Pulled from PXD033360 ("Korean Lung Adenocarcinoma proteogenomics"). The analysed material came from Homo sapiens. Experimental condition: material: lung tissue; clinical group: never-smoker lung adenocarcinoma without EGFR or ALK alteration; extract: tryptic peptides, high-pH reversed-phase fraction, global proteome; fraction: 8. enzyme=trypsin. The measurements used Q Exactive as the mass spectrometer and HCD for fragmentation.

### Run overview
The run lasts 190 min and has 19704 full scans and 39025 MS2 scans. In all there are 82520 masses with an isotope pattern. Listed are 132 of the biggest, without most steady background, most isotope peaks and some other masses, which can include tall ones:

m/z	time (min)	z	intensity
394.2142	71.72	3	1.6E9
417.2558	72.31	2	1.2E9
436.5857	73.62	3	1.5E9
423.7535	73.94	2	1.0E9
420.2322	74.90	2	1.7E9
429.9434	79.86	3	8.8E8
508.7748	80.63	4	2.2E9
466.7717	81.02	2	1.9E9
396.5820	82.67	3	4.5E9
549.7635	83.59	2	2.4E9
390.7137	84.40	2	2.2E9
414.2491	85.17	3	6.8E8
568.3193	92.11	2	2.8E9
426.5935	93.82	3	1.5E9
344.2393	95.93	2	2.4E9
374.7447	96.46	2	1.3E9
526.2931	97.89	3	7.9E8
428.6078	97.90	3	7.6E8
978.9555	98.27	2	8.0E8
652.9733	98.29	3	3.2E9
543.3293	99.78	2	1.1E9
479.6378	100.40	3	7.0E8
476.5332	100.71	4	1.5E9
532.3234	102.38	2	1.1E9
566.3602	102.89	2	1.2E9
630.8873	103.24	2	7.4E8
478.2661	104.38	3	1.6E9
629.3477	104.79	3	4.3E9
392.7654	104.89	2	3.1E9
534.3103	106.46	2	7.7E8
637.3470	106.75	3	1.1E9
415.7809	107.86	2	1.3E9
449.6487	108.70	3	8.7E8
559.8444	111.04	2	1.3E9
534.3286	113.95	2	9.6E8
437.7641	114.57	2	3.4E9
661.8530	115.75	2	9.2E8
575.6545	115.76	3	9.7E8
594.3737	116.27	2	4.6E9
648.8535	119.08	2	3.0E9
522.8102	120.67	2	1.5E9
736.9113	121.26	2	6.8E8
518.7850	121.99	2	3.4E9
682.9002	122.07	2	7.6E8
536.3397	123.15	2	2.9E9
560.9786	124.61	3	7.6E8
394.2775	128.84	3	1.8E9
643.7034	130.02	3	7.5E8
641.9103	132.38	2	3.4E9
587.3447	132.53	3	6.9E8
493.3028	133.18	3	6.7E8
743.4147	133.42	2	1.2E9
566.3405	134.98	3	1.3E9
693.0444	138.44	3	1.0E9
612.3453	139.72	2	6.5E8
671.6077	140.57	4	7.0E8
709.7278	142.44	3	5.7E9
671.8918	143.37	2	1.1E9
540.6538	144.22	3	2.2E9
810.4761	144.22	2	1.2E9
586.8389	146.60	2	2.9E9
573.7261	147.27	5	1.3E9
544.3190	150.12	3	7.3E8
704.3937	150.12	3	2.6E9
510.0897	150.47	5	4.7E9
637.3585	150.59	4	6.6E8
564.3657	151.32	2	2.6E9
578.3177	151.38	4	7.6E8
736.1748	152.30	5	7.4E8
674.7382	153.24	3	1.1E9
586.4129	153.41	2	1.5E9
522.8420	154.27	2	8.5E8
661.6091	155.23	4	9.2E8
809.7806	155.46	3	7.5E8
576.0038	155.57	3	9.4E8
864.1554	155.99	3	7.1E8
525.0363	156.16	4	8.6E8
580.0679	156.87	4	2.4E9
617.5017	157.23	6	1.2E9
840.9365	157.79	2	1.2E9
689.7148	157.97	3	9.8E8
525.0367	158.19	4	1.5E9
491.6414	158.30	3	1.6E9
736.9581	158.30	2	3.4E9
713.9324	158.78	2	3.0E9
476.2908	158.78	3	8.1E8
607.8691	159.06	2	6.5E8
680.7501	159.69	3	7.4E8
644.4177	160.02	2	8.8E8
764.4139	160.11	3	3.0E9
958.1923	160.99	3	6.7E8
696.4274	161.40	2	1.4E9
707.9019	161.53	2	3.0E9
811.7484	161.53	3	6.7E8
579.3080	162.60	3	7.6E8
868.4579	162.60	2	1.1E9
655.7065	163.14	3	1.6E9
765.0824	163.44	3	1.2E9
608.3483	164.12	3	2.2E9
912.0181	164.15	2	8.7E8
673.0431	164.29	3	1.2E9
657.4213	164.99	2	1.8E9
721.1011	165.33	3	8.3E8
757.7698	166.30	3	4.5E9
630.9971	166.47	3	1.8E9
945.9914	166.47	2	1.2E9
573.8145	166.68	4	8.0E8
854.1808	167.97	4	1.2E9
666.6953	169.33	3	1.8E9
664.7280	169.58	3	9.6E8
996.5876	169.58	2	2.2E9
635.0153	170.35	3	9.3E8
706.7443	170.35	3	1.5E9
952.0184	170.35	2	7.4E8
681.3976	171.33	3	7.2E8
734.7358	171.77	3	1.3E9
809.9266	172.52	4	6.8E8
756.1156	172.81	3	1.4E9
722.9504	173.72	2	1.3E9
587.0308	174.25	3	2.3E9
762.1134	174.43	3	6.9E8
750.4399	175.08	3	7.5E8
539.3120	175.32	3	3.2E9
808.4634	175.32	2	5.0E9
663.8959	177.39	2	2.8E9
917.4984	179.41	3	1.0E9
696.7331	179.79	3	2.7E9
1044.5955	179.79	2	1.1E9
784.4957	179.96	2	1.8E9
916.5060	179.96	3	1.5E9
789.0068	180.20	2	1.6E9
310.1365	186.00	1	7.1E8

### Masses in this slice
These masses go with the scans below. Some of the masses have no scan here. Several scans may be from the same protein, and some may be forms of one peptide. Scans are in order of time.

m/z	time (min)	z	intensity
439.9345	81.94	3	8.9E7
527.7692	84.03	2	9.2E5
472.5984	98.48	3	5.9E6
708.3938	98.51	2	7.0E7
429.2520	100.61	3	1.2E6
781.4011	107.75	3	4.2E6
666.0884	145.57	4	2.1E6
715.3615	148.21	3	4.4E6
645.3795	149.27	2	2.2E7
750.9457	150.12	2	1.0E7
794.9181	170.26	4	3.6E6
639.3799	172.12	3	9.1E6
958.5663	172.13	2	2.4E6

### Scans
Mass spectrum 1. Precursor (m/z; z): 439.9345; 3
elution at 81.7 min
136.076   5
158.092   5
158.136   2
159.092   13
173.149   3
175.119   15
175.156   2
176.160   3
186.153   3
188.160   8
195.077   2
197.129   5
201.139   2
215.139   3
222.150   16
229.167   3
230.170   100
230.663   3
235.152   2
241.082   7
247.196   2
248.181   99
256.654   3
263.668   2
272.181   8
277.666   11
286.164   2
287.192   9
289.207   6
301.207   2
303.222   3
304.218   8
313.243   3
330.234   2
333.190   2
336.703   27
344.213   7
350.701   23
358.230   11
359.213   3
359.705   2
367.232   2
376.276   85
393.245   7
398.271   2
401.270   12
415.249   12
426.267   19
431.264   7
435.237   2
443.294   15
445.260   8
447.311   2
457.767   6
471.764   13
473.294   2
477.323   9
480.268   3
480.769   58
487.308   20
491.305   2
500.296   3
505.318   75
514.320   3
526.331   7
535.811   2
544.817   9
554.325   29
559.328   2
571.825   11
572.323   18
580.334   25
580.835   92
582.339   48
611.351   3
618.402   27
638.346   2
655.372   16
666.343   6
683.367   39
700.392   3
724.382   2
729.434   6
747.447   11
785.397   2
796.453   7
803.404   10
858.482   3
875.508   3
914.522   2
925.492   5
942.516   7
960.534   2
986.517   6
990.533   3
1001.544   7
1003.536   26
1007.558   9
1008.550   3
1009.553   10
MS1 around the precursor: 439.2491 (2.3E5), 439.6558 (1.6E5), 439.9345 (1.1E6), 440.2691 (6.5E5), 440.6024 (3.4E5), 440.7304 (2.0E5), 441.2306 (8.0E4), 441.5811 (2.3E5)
Peptide matches: {"(tmt)-GRQELEK(tmt)": "99%"}
Peak identities: tag ion = 230.170 | y1 = 376.276 | y2 = 505.318 | b4-NH3 = 683.367 | b3-NH3 = 554.325 | y3 = 618.402 | b4 2+ = 350.701 | y2-H2O = 487.308 | b2-NH3 = 426.267 | b2 2+ = 222.150 | b2 = 443.294 | b6 2+ = 471.764 | b3-NH3 2+ = 277.666 | y4 = 747.447 | b1 = 287.192 | b6 = 942.516 | b5-NH3 = 796.453 | y4-H2O = 729.434 | b6-NH3 = 925.492 | b4 = 700.392 | y5 = 875.508 | y5-NH3 = 858.482 | a6 = 914.522

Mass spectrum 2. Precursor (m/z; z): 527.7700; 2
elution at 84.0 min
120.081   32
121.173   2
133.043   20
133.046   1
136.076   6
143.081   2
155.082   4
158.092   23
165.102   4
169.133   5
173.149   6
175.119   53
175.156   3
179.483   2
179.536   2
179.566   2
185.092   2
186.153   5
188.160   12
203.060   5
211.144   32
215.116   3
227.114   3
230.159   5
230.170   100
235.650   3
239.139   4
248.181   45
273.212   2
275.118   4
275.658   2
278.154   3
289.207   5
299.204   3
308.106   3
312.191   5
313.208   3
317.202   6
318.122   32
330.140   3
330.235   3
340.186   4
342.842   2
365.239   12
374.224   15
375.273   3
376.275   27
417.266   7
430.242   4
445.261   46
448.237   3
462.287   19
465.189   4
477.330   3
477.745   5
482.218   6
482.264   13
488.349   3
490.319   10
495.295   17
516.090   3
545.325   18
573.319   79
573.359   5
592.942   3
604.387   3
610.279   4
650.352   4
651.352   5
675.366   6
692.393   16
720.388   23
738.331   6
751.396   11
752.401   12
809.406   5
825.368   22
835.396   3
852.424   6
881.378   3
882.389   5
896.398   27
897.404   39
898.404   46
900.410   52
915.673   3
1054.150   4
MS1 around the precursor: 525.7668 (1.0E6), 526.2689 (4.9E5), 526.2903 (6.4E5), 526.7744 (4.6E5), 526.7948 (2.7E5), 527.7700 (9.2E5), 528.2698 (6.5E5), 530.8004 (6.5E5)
Peptide matches: {"(tmt)-SGAQFC(cam)R": "98%"}
Peak identities: tag ion = 230.170 | b4 = 573.319 | y1 = 175.119 | b3 = 445.261 | y2-NH3 = 318.122 | F immonium = 120.081 | b5 = 720.388 | y1-NH3 = 158.092 | C(cam) immonium = 133.043 | a4 = 545.325 | a5 = 692.393 | b2 = 374.224 | a3 = 417.266 | b1 = 317.202 | y3 = 482.218 | y6 = 738.331 | a1 = 289.207 | y4 = 610.279 | y3-NH3 = 465.189

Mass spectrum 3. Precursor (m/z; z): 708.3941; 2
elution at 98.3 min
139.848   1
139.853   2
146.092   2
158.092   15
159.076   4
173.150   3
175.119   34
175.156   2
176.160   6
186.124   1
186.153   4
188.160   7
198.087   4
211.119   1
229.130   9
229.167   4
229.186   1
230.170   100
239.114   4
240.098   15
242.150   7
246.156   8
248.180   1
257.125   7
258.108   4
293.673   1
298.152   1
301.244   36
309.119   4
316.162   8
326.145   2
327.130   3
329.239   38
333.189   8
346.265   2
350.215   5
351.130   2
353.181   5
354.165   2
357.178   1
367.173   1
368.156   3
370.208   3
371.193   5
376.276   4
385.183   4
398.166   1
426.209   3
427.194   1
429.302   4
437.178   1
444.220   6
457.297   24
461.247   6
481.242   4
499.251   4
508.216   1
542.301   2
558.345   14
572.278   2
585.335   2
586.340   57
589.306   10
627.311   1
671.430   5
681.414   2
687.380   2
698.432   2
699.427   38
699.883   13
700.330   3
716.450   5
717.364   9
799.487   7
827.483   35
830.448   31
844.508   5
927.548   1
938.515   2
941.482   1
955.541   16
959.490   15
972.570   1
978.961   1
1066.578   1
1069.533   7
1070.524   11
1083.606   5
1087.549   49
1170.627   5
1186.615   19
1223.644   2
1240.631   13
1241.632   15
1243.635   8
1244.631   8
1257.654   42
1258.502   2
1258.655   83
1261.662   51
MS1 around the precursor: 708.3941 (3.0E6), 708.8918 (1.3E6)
Peptide matches: {"(tmt)-VQELQQQSAR": "99%"}
Peak identities: tag ion = 230.170 | b3 = 586.340 | y9 = 1087.549 | b1 = 329.239 | b4 = 699.427 | a1 = 301.244 | b5 = 827.483 | y1 = 175.119 | y7 = 830.448 | b2 = 457.297 | b6 = 955.541 | int. QE-H2O = 240.098 | y8 = 959.490 | y1-NH3 = 158.092 | a3 = 558.345 | precursor-NH3 2+ = 699.883 | y9-NH3 = 1070.524 | y5 = 589.306 | y2-NH3 = 229.130 | y6 = 717.364 | y2 = 246.156 | y3-NH3 = 316.162 | y3 = 333.189 | int. QQ = 257.125 | y9-H2O = 1069.533 | a5 = 799.487 | int. LQ = 242.150 | y4 = 461.247 | y4-NH3 = 444.220 | int. QEL-H2O = 353.181 | a4 = 671.430 | b8 = 1170.627 | b7 = 1083.606 | int. QEL = 371.193 | int. QELQ = 499.251 | int. QE = 258.108 | a2 = 429.302 | int. QQQ = 385.183 | int. SA = 159.076 | int. LQQ = 370.208 | y5-NH3 = 572.278 | b6-NH3 = 938.515 | b4-H2O = 681.414 | a6 = 927.548 | b7-NH3 = 1066.578 | y8-H2O = 941.482

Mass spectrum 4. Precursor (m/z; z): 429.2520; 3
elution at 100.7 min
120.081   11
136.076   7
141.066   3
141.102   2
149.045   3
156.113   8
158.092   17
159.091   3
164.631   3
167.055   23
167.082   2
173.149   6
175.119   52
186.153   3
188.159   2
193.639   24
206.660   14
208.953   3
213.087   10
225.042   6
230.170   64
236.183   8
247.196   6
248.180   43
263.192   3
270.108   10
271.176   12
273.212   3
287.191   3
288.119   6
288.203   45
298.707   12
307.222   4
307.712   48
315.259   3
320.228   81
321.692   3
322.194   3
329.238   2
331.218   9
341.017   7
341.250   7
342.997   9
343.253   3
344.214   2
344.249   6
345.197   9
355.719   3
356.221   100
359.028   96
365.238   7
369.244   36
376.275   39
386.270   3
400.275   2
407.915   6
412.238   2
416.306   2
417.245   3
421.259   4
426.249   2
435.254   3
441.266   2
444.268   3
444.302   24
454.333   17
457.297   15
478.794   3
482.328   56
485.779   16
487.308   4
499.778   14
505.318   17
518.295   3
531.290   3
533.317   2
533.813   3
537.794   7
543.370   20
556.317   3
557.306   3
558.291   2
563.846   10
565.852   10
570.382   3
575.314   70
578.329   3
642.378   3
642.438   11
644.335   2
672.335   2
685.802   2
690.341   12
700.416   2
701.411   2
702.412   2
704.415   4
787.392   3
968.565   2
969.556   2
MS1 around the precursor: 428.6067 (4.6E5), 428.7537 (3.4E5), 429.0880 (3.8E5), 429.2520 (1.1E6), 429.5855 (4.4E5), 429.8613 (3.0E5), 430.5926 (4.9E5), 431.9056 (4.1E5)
Peptide matches: {"(tmt)-RLPN(deam)GTELR": "99%"}
Peak identities: b4 2+ = 356.221 | y5 = 575.314 | tag ion = 230.170 | b2-NH3 = 482.328 | y1 = 175.119 | y2 = 288.203 | b1 2+ = 193.639 | y1-NH3 = 158.092 | b7 2+ = 499.778 | y6 = 690.341 | b3 2+ = 298.707 | y2-NH3 = 271.176 | int. PN(deam)G = 270.108 | int. GTE = 288.119 | y7 = 787.392 | y3 = 417.245 | y4 = 518.295 | b1 = 386.270 | y5-H2O = 557.306 | b6 2+ = 435.254 | b8 2+ = 556.317 | y5-NH3 = 558.291 | b6-H2O 2+ = 426.249 | y6-H2O = 672.335

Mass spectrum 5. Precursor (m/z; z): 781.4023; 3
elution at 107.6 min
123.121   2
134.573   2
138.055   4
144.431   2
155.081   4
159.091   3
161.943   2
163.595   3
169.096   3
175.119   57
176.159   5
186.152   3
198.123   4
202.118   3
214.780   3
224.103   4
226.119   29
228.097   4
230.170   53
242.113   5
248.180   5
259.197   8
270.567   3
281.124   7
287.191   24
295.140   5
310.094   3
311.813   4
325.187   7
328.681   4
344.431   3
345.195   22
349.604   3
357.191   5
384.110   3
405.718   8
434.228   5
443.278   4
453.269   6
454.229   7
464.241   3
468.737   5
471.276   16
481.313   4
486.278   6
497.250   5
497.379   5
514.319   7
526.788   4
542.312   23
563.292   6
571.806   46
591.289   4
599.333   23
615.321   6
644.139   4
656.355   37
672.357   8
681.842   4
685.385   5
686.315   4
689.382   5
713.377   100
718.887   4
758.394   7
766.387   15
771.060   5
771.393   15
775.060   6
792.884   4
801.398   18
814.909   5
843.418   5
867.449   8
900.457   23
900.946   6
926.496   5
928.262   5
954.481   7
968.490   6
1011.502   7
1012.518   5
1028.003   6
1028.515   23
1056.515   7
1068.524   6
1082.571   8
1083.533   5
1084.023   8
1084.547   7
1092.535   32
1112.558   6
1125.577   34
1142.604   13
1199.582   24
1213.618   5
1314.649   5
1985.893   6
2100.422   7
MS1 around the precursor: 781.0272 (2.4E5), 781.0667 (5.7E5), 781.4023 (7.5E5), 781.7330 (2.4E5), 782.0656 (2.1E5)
Peptide matches: {"(tmt)-GPSAGGGPGSGTSPQVEWTARR as its M+1 isotope": "99%"}
Peak identities: b7 = 713.377 | y1 = 175.119 | tag ion = 230.170 | y9 2+ = 571.806 | b6 = 656.355 | y9-NH3 = 1125.577 | int. PQ = 226.119 | b1 = 287.191 | b13 = 1199.582 | b5 = 599.333 | b4 = 542.312 | y5 2+ = 345.195 | y6-NH3 = 801.398 | b3 = 471.276 | y14 2+ = 766.387 | y9 = 1142.604 | b9 = 867.449 | y5-NH3 = 672.357 | a1 = 259.197 | int. PQVE = 454.229 | b10 = 954.481 | b11 = 1011.502 | int. PQV = 325.187 | a4 = 514.319 | precursor-H2O 3+ = 775.060 | y21 2+ = 1028.003 | y4-NH3 = 486.278 | b12 = 1112.558 | y10 2+ = 615.321 | y9-NH3 2+ = 563.292 | b3-H2O = 453.269 | a7 = 685.385 | y15 2+ = 814.909 | int. PGS = 242.113 | y5 = 689.382 | y16 2+ = 843.418 | int. GP = 155.081 | int. PQ-CO = 198.123 | a3 = 443.278 | int. PGS-H2O = 224.103 | W immonium = 159.091

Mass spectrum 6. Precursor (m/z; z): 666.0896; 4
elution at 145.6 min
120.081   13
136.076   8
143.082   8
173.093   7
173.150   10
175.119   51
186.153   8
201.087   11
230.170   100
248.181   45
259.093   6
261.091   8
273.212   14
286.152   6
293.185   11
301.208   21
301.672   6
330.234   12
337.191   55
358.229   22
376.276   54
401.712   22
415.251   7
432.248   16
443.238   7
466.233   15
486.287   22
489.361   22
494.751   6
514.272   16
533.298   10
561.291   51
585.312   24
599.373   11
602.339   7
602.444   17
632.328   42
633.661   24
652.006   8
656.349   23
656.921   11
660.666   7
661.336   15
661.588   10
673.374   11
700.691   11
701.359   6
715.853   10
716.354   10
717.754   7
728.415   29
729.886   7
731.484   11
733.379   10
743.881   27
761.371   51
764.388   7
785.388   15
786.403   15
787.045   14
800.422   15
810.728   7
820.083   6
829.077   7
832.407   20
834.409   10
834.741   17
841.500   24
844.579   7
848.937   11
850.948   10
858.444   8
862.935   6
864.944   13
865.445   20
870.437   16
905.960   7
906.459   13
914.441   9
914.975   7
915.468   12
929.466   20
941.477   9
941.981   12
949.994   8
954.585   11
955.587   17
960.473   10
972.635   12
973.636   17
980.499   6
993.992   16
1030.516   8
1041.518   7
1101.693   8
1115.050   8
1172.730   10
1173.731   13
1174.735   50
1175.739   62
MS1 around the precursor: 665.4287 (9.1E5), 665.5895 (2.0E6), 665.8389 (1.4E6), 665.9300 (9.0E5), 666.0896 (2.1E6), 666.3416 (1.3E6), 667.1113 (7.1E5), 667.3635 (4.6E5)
Peptide matches: {"(tmt)-AMEAEAAGLREQLEEEAAARER as its M+2 isotope": "99%"}
Peak identities: tag ion = 230.170 | y6 2+ = 337.191 | b3 = 561.291 | y1 = 175.119 | b5 = 761.371 | b4 = 632.328 | b12 2+ = 743.881 | y5-NH3 = 585.312 | y17 3+ = 633.661 | y6-NH3 = 656.349 | y7 2+ = 401.712 | b1 = 301.208 | b14 2+ 13C = 865.445 | b6 = 832.407 | b15 2+ = 929.466 | y15-NH3 2+ = 870.437 | y4-NH3 = 514.272 | b16 2+ = 993.992 | b2 = 432.248 | y7-NH3 = 785.388 | y8 2+ = 466.233 | precursor-NH3 4+ = 661.336 | b13 2+ = 800.422 | y21 3+ = 787.045 | a1 = 273.212 | b14 2+ = 864.944 | y16-NH3 2+ 13C = 906.459 | y17-NH3 2+ 13C = 941.981 | y6 = 673.374 | int. EA = 201.087 | y12 2+ 13C = 716.354 | b8 = 960.473 | y12 2+ = 715.853 | a5 = 733.379 | precursor-NH3 4+ 13C = 661.588 | a3 = 533.298 | y17-NH3 2+ = 941.477 | y8-NH3 = 914.441 | int. AA = 143.082 | int. ME = 261.091 | y17 2+ = 949.994 | y5 = 602.339 | y16-NH3 2+ = 905.960 | int. EA-CO = 173.093 | b21 3+ = 829.077 | y19-NH3 2+ = 1041.518 | y3-NH3 = 443.238 | int. EE = 259.093 | y2-H2O = 286.152 | y5 2+ = 301.672

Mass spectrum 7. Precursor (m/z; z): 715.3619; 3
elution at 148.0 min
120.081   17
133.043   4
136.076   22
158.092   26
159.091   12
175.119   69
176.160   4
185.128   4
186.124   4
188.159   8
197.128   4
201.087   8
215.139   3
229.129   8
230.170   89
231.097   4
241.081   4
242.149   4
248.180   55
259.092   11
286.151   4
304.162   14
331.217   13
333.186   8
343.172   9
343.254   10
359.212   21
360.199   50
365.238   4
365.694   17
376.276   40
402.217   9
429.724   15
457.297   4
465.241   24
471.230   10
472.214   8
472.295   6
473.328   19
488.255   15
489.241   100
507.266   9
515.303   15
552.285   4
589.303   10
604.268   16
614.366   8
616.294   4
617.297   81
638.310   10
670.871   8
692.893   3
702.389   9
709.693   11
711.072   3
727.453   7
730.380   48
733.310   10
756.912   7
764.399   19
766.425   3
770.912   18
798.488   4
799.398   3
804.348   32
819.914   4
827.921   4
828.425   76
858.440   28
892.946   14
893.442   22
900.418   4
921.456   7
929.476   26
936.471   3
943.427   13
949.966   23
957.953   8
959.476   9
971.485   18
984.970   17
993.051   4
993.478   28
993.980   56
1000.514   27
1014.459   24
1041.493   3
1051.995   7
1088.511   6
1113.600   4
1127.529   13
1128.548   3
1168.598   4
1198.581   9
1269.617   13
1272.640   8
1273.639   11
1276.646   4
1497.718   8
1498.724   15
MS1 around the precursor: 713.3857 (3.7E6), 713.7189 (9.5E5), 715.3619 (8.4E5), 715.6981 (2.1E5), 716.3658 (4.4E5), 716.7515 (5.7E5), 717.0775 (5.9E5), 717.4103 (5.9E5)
Peptide matches: {"(tmt)-EEELQAALARAEDEGGAR": "99%"}
Peak identities: y5 = 489.241 | tag ion = 230.170 | b3 = 617.297 | b13 2+ = 828.425 | y1 = 175.119 | y4 = 360.199 | b4 = 730.380 | y8 = 804.348 | b5 = 858.440 | b7 = 1000.514 | y1-NH3 = 158.092 | b6 = 929.476 | y10-NH3 = 1014.459 | b16 2+ = 949.966 | y17 2+ = 893.442 | b1 = 359.212 | y15 2+ = 764.399 | b12 2+ = 770.912 | y6 = 604.268 | b2 = 488.255 | b14 2+ = 892.946 | y13-NH3 = 1269.617 | y9-NH3 = 943.427 | a1 = 331.217 | int. EE = 259.092 | precursor-NH3 3+ = 709.693 | y7 = 733.310 | y5-H2O = 471.230 | a3 = 589.303 | a4 = 702.389 | y4-NH3 = 343.172 | y12-NH3 = 1198.581 | int. AE = 201.087 | b10 2+ = 670.871 | y5-NH3 = 472.214 | y2-NH3 = 229.129 | b15 2+ = 921.456 | int. AL = 185.128 | b13-NH3 2+ = 819.914 | int. EE-H2O = 241.081 | b8 = 1113.600 | y3-NH3 = 286.151 | int. LQ = 242.149 | int. EE-CO = 231.097

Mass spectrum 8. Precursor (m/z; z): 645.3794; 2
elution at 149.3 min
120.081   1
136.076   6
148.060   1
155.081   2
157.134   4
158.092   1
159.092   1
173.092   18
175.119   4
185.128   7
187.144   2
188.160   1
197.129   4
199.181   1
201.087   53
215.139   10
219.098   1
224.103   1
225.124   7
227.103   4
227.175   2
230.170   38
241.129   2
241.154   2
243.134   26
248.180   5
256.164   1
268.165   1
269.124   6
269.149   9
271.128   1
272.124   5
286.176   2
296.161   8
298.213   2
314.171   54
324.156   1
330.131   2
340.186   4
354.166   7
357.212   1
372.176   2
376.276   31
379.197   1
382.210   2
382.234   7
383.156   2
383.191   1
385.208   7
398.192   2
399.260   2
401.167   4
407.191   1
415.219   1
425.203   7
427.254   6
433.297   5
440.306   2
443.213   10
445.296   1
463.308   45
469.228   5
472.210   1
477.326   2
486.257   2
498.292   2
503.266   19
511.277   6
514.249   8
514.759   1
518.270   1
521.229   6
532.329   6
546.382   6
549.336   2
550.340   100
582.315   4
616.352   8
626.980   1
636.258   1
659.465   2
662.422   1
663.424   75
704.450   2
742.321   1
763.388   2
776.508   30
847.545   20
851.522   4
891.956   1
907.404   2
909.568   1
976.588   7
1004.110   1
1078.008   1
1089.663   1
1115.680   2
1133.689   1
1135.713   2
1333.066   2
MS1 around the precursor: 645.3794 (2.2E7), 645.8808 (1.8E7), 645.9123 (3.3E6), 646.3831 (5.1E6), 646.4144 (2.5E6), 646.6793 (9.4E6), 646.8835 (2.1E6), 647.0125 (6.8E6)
Peptide matches: {"AELEALLSSK(tmt)": "99%"}
Peak identities: y3 = 550.340 | y4 = 663.424 | b3 = 314.171 | b2 = 201.087 | y2 = 463.308 | tag ion = 230.170 | y1 = 376.276 | y5 = 776.508 | int. EL = 243.134 | y6 = 847.545 | a2 = 173.092 | int. EL-CO = 215.139 | b4 = 443.213 | b3-H2O = 296.161 | b5 = 514.249 | y7 = 976.588 | b4-H2O = 425.203 | int. ELE-H2O = 354.166 | int. AL = 185.128 | int. EL-H2O = 225.124 | y3-H2O = 532.329 | int. LEAL = 427.254 | int. AL-CO = 157.134 | a3 = 286.176 | a5 = 486.257 | int. ALL = 298.213 | int. LL = 227.175 | int. ELE = 372.176 | y8 = 1089.663 | a4 = 415.219 | y2-H2O = 445.296 | int. LL-CO = 199.181

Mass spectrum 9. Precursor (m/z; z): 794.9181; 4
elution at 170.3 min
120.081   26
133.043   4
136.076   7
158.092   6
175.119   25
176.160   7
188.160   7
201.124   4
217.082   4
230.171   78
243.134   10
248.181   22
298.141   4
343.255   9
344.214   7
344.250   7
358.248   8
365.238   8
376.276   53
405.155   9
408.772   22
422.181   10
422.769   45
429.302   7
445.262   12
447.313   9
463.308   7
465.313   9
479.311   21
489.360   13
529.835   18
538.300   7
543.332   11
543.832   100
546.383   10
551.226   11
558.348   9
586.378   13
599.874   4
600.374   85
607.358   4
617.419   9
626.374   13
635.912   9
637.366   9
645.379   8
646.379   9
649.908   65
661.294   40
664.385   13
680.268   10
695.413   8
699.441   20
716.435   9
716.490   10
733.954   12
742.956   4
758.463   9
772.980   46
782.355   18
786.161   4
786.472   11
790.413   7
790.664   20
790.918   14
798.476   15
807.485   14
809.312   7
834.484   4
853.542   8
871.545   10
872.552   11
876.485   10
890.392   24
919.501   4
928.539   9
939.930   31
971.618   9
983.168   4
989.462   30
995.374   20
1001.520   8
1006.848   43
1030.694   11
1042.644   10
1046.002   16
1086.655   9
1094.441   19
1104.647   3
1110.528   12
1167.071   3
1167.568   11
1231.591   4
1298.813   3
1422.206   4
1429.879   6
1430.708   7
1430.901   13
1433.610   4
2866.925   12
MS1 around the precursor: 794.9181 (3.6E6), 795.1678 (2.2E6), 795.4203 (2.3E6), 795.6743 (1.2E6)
Peptide matches: {"(tmt)-K(tmt)QELELVVSELEARVGEEEEC(cam)SR": "99%"}
Peak identities: b5 2+ = 543.832 | b6 2+ = 600.374 | tag ion = 230.171 | b7 2+ = 649.908 | b3 2+ = 422.769 | y11 2+ = 661.294 | y16 2+ = 939.930 | y17 2+ = 989.462 | y1 = 175.119 | y15 2+ = 890.392 | b4 2+ = 479.311 | y8 = 995.374 | precursor-NH3 4+ = 790.664 | b8 2+ = 699.441 | y9 = 1094.441 | y13 2+ = 782.355 | y18 2+ = 1046.002 | b10-H2O 2+ = 798.476 | precursor-NH3 4+ 13C = 790.918 | b10 2+ = 807.485 | b9-H2O 2+ = 733.954 | y19 2+ = 1110.528 | y4 = 551.226 | y3 = 422.181 | int. EL = 243.134 | y5 = 680.268 | b12 2+ = 928.539 | b5 = 1086.655 | y6 2+ = 405.155 | b2 2+ = 358.248 | b22 3+ = 1001.520 | y6 = 809.312 | precursor-H2O 4+ = 790.413 | y1-NH3 = 158.092 | b9 2+ = 742.956 | y21 2+ = 1231.591 | C(cam) immonium = 133.043 | int. SE = 217.082 | y12-NH3 = 1433.610 | y20 2+ = 1167.071 | b7 = 1298.813
Apparently also in the isolation window: (tmt)-NTISLLVAGLK(tmt) (2+, m/z 794.01): y1 = 376.276 | b2 = 445.262 | y2 = 489.360 | y3 = 546.383 | b3 = 558.348 | y4 = 617.419 | b4 = 645.379 | y5 = 716.490 | b5 = 758.463 | b6 = 871.545

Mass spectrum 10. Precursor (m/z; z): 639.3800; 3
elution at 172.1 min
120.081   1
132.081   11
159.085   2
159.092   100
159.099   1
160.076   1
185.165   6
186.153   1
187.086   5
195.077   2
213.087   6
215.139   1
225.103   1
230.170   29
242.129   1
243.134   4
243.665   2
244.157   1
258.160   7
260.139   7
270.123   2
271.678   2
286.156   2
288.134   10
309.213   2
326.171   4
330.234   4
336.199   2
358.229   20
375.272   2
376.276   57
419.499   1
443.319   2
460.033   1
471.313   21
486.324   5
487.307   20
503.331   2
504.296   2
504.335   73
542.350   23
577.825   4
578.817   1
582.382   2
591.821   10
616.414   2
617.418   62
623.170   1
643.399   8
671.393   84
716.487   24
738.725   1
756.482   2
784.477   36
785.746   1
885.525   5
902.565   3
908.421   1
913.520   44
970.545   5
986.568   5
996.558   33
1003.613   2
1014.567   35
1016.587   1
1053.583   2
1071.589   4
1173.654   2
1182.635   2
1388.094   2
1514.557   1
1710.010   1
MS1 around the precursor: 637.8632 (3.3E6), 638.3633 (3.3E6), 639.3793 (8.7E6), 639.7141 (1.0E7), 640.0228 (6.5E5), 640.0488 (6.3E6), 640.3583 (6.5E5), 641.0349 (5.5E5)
Peptide matches: {"(tmt)-QLAELETWVIQK(tmt)": "99%"}
Peak identities: W immonium = 159.092 | b4 = 671.393 | y2 = 504.335 | y3 = 617.418 | y1 = 376.276 | b6 = 913.520 | b5 = 784.477 | b7 = 1014.567 | b7-H2O = 996.558 | tag ion = 230.170 | y4 = 716.487 | b3 = 542.350 | b2 = 471.313 | b1 = 358.229 | y2-NH3 = 487.307 | int. TW = 288.134 | a4 = 643.399 | int. TW-CO = 260.139 | int. WV-CO = 258.160 | y2-H2O = 486.324 | a7 = 986.568 | a6 = 885.525 | int. EL = 243.134 | a1 = 330.234 | y5 = 902.565 | a2 = 443.319 | b8-H2O = 1182.635 | int. TW-H2O = 270.123 | y3 2+ = 309.213 | a5 = 756.482 | int. WV = 286.156 | y6 = 1003.613 | y2-NH3 2+ = 244.157 | int. EL-CO = 215.139

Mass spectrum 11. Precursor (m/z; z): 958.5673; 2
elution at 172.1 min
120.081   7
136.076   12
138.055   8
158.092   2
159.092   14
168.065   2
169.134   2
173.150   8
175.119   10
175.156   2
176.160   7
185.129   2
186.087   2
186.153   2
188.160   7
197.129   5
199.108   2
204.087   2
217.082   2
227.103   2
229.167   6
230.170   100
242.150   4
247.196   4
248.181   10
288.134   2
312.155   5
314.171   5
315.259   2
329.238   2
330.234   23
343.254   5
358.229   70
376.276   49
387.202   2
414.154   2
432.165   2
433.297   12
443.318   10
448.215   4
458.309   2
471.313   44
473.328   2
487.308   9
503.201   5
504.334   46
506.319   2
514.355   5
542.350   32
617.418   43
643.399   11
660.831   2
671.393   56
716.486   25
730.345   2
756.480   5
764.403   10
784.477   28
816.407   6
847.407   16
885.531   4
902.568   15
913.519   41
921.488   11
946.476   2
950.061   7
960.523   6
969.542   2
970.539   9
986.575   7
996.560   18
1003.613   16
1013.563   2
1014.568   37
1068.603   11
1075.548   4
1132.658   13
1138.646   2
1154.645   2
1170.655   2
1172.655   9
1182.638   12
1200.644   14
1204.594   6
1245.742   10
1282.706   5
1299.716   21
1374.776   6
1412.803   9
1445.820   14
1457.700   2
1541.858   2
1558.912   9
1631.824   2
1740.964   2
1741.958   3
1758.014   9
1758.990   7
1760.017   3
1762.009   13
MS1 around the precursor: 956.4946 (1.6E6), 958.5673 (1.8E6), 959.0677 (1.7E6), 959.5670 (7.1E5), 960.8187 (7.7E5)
Same neutral mass as scan 10, at another charge and at about the same time. Shared peaks include that scan's b6, b7, y1, y2, y3, y4, y5 and y6.
Peptide matches: {"(tmt)-QLAELETWVIQK(tmt)": "99%"}
Peak identities: tag ion = 230.170 | b1 = 358.229 | b4 = 671.393 | y1 = 376.276 | y2 = 504.334 | b2 = 471.313 | y3 = 617.418 | b6 = 913.519 | b7 = 1014.568 | b3 = 542.350 | b5 = 784.477 | y4 = 716.486 | a1 = 330.234 | b9 = 1299.716 | b7-H2O = 996.560 | y6 = 1003.613 | y5 = 902.568 | b8 = 1200.644 | W immonium = 159.092 | y10 = 1445.820 | y7 = 1132.658 | b8-H2O = 1182.638 | a4 = 643.399 | y8 = 1245.742 | a2 = 443.318 | y11 = 1558.912 | b10 = 1412.803 | a8 = 1172.655 | y2-NH3 = 487.308 | precursor-NH3 2+ = 950.061 | a7 = 986.575 | y9 = 1374.776 | a3 = 514.355 | a5 = 756.480 | int. LAE = 314.171 | y5-NH3 = 885.531 | int. IQ = 242.150 | int. TWV = 387.202 | int. TW = 288.134 | int. LA = 185.129

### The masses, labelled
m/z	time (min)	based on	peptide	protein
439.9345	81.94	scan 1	(tmt)-GRQELEK(tmt)	MYH14
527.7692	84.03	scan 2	(tmt)-SGAQFC(cam)R	MPG
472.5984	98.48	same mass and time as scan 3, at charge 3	(tmt)-VQELQQQSAR	MYH14
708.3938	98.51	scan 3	(tmt)-VQELQQQSAR	MYH14
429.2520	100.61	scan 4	(tmt)-RLPN(deam)GTELR	MPG (or a close relative)
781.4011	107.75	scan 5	(tmt)-GPSAGGGPGSGTSPQVEWTARR as its M+1 isotope	MYH14
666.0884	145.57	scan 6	(tmt)-AMEAEAAGLREQLEEEAAARER as its M+2 isotope	MYH14
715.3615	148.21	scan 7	(tmt)-EEELQAALARAEDEGGAR	MYH14
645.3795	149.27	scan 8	AELEALLSSK(tmt)	MYH14
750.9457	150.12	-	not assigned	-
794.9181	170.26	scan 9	(tmt)-K(tmt)QELELVVSELEARVGEEEEC(cam)SR	MYH14
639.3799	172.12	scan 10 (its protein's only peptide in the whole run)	(tmt)-QLAELETWVIQK(tmt)	SETDB1 (rests on one peptide)
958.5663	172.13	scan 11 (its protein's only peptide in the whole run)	(tmt)-QLAELETWVIQK(tmt)	SETDB1 (rests on one peptide)

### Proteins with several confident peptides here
- Scans 1, 3, 5, 6, 7, 8 and 9: 7 peptides of Myosin-14 (MYH14, Q7Z406). These scans cover residues 33-54, 881-890, 934-956, 1066-1072, 1106-1123, 1357-1378 and 1528-1537 of its 1995 residues.
- Scans 2 and 4: 2 peptides of Isoform 2 of DNA-3-methyladenine glycosylase (MPG, P29372-2). These scans cover residues 5-11 and 105-113 of its 293 residues. 1 of the peptides could also come from a close relative.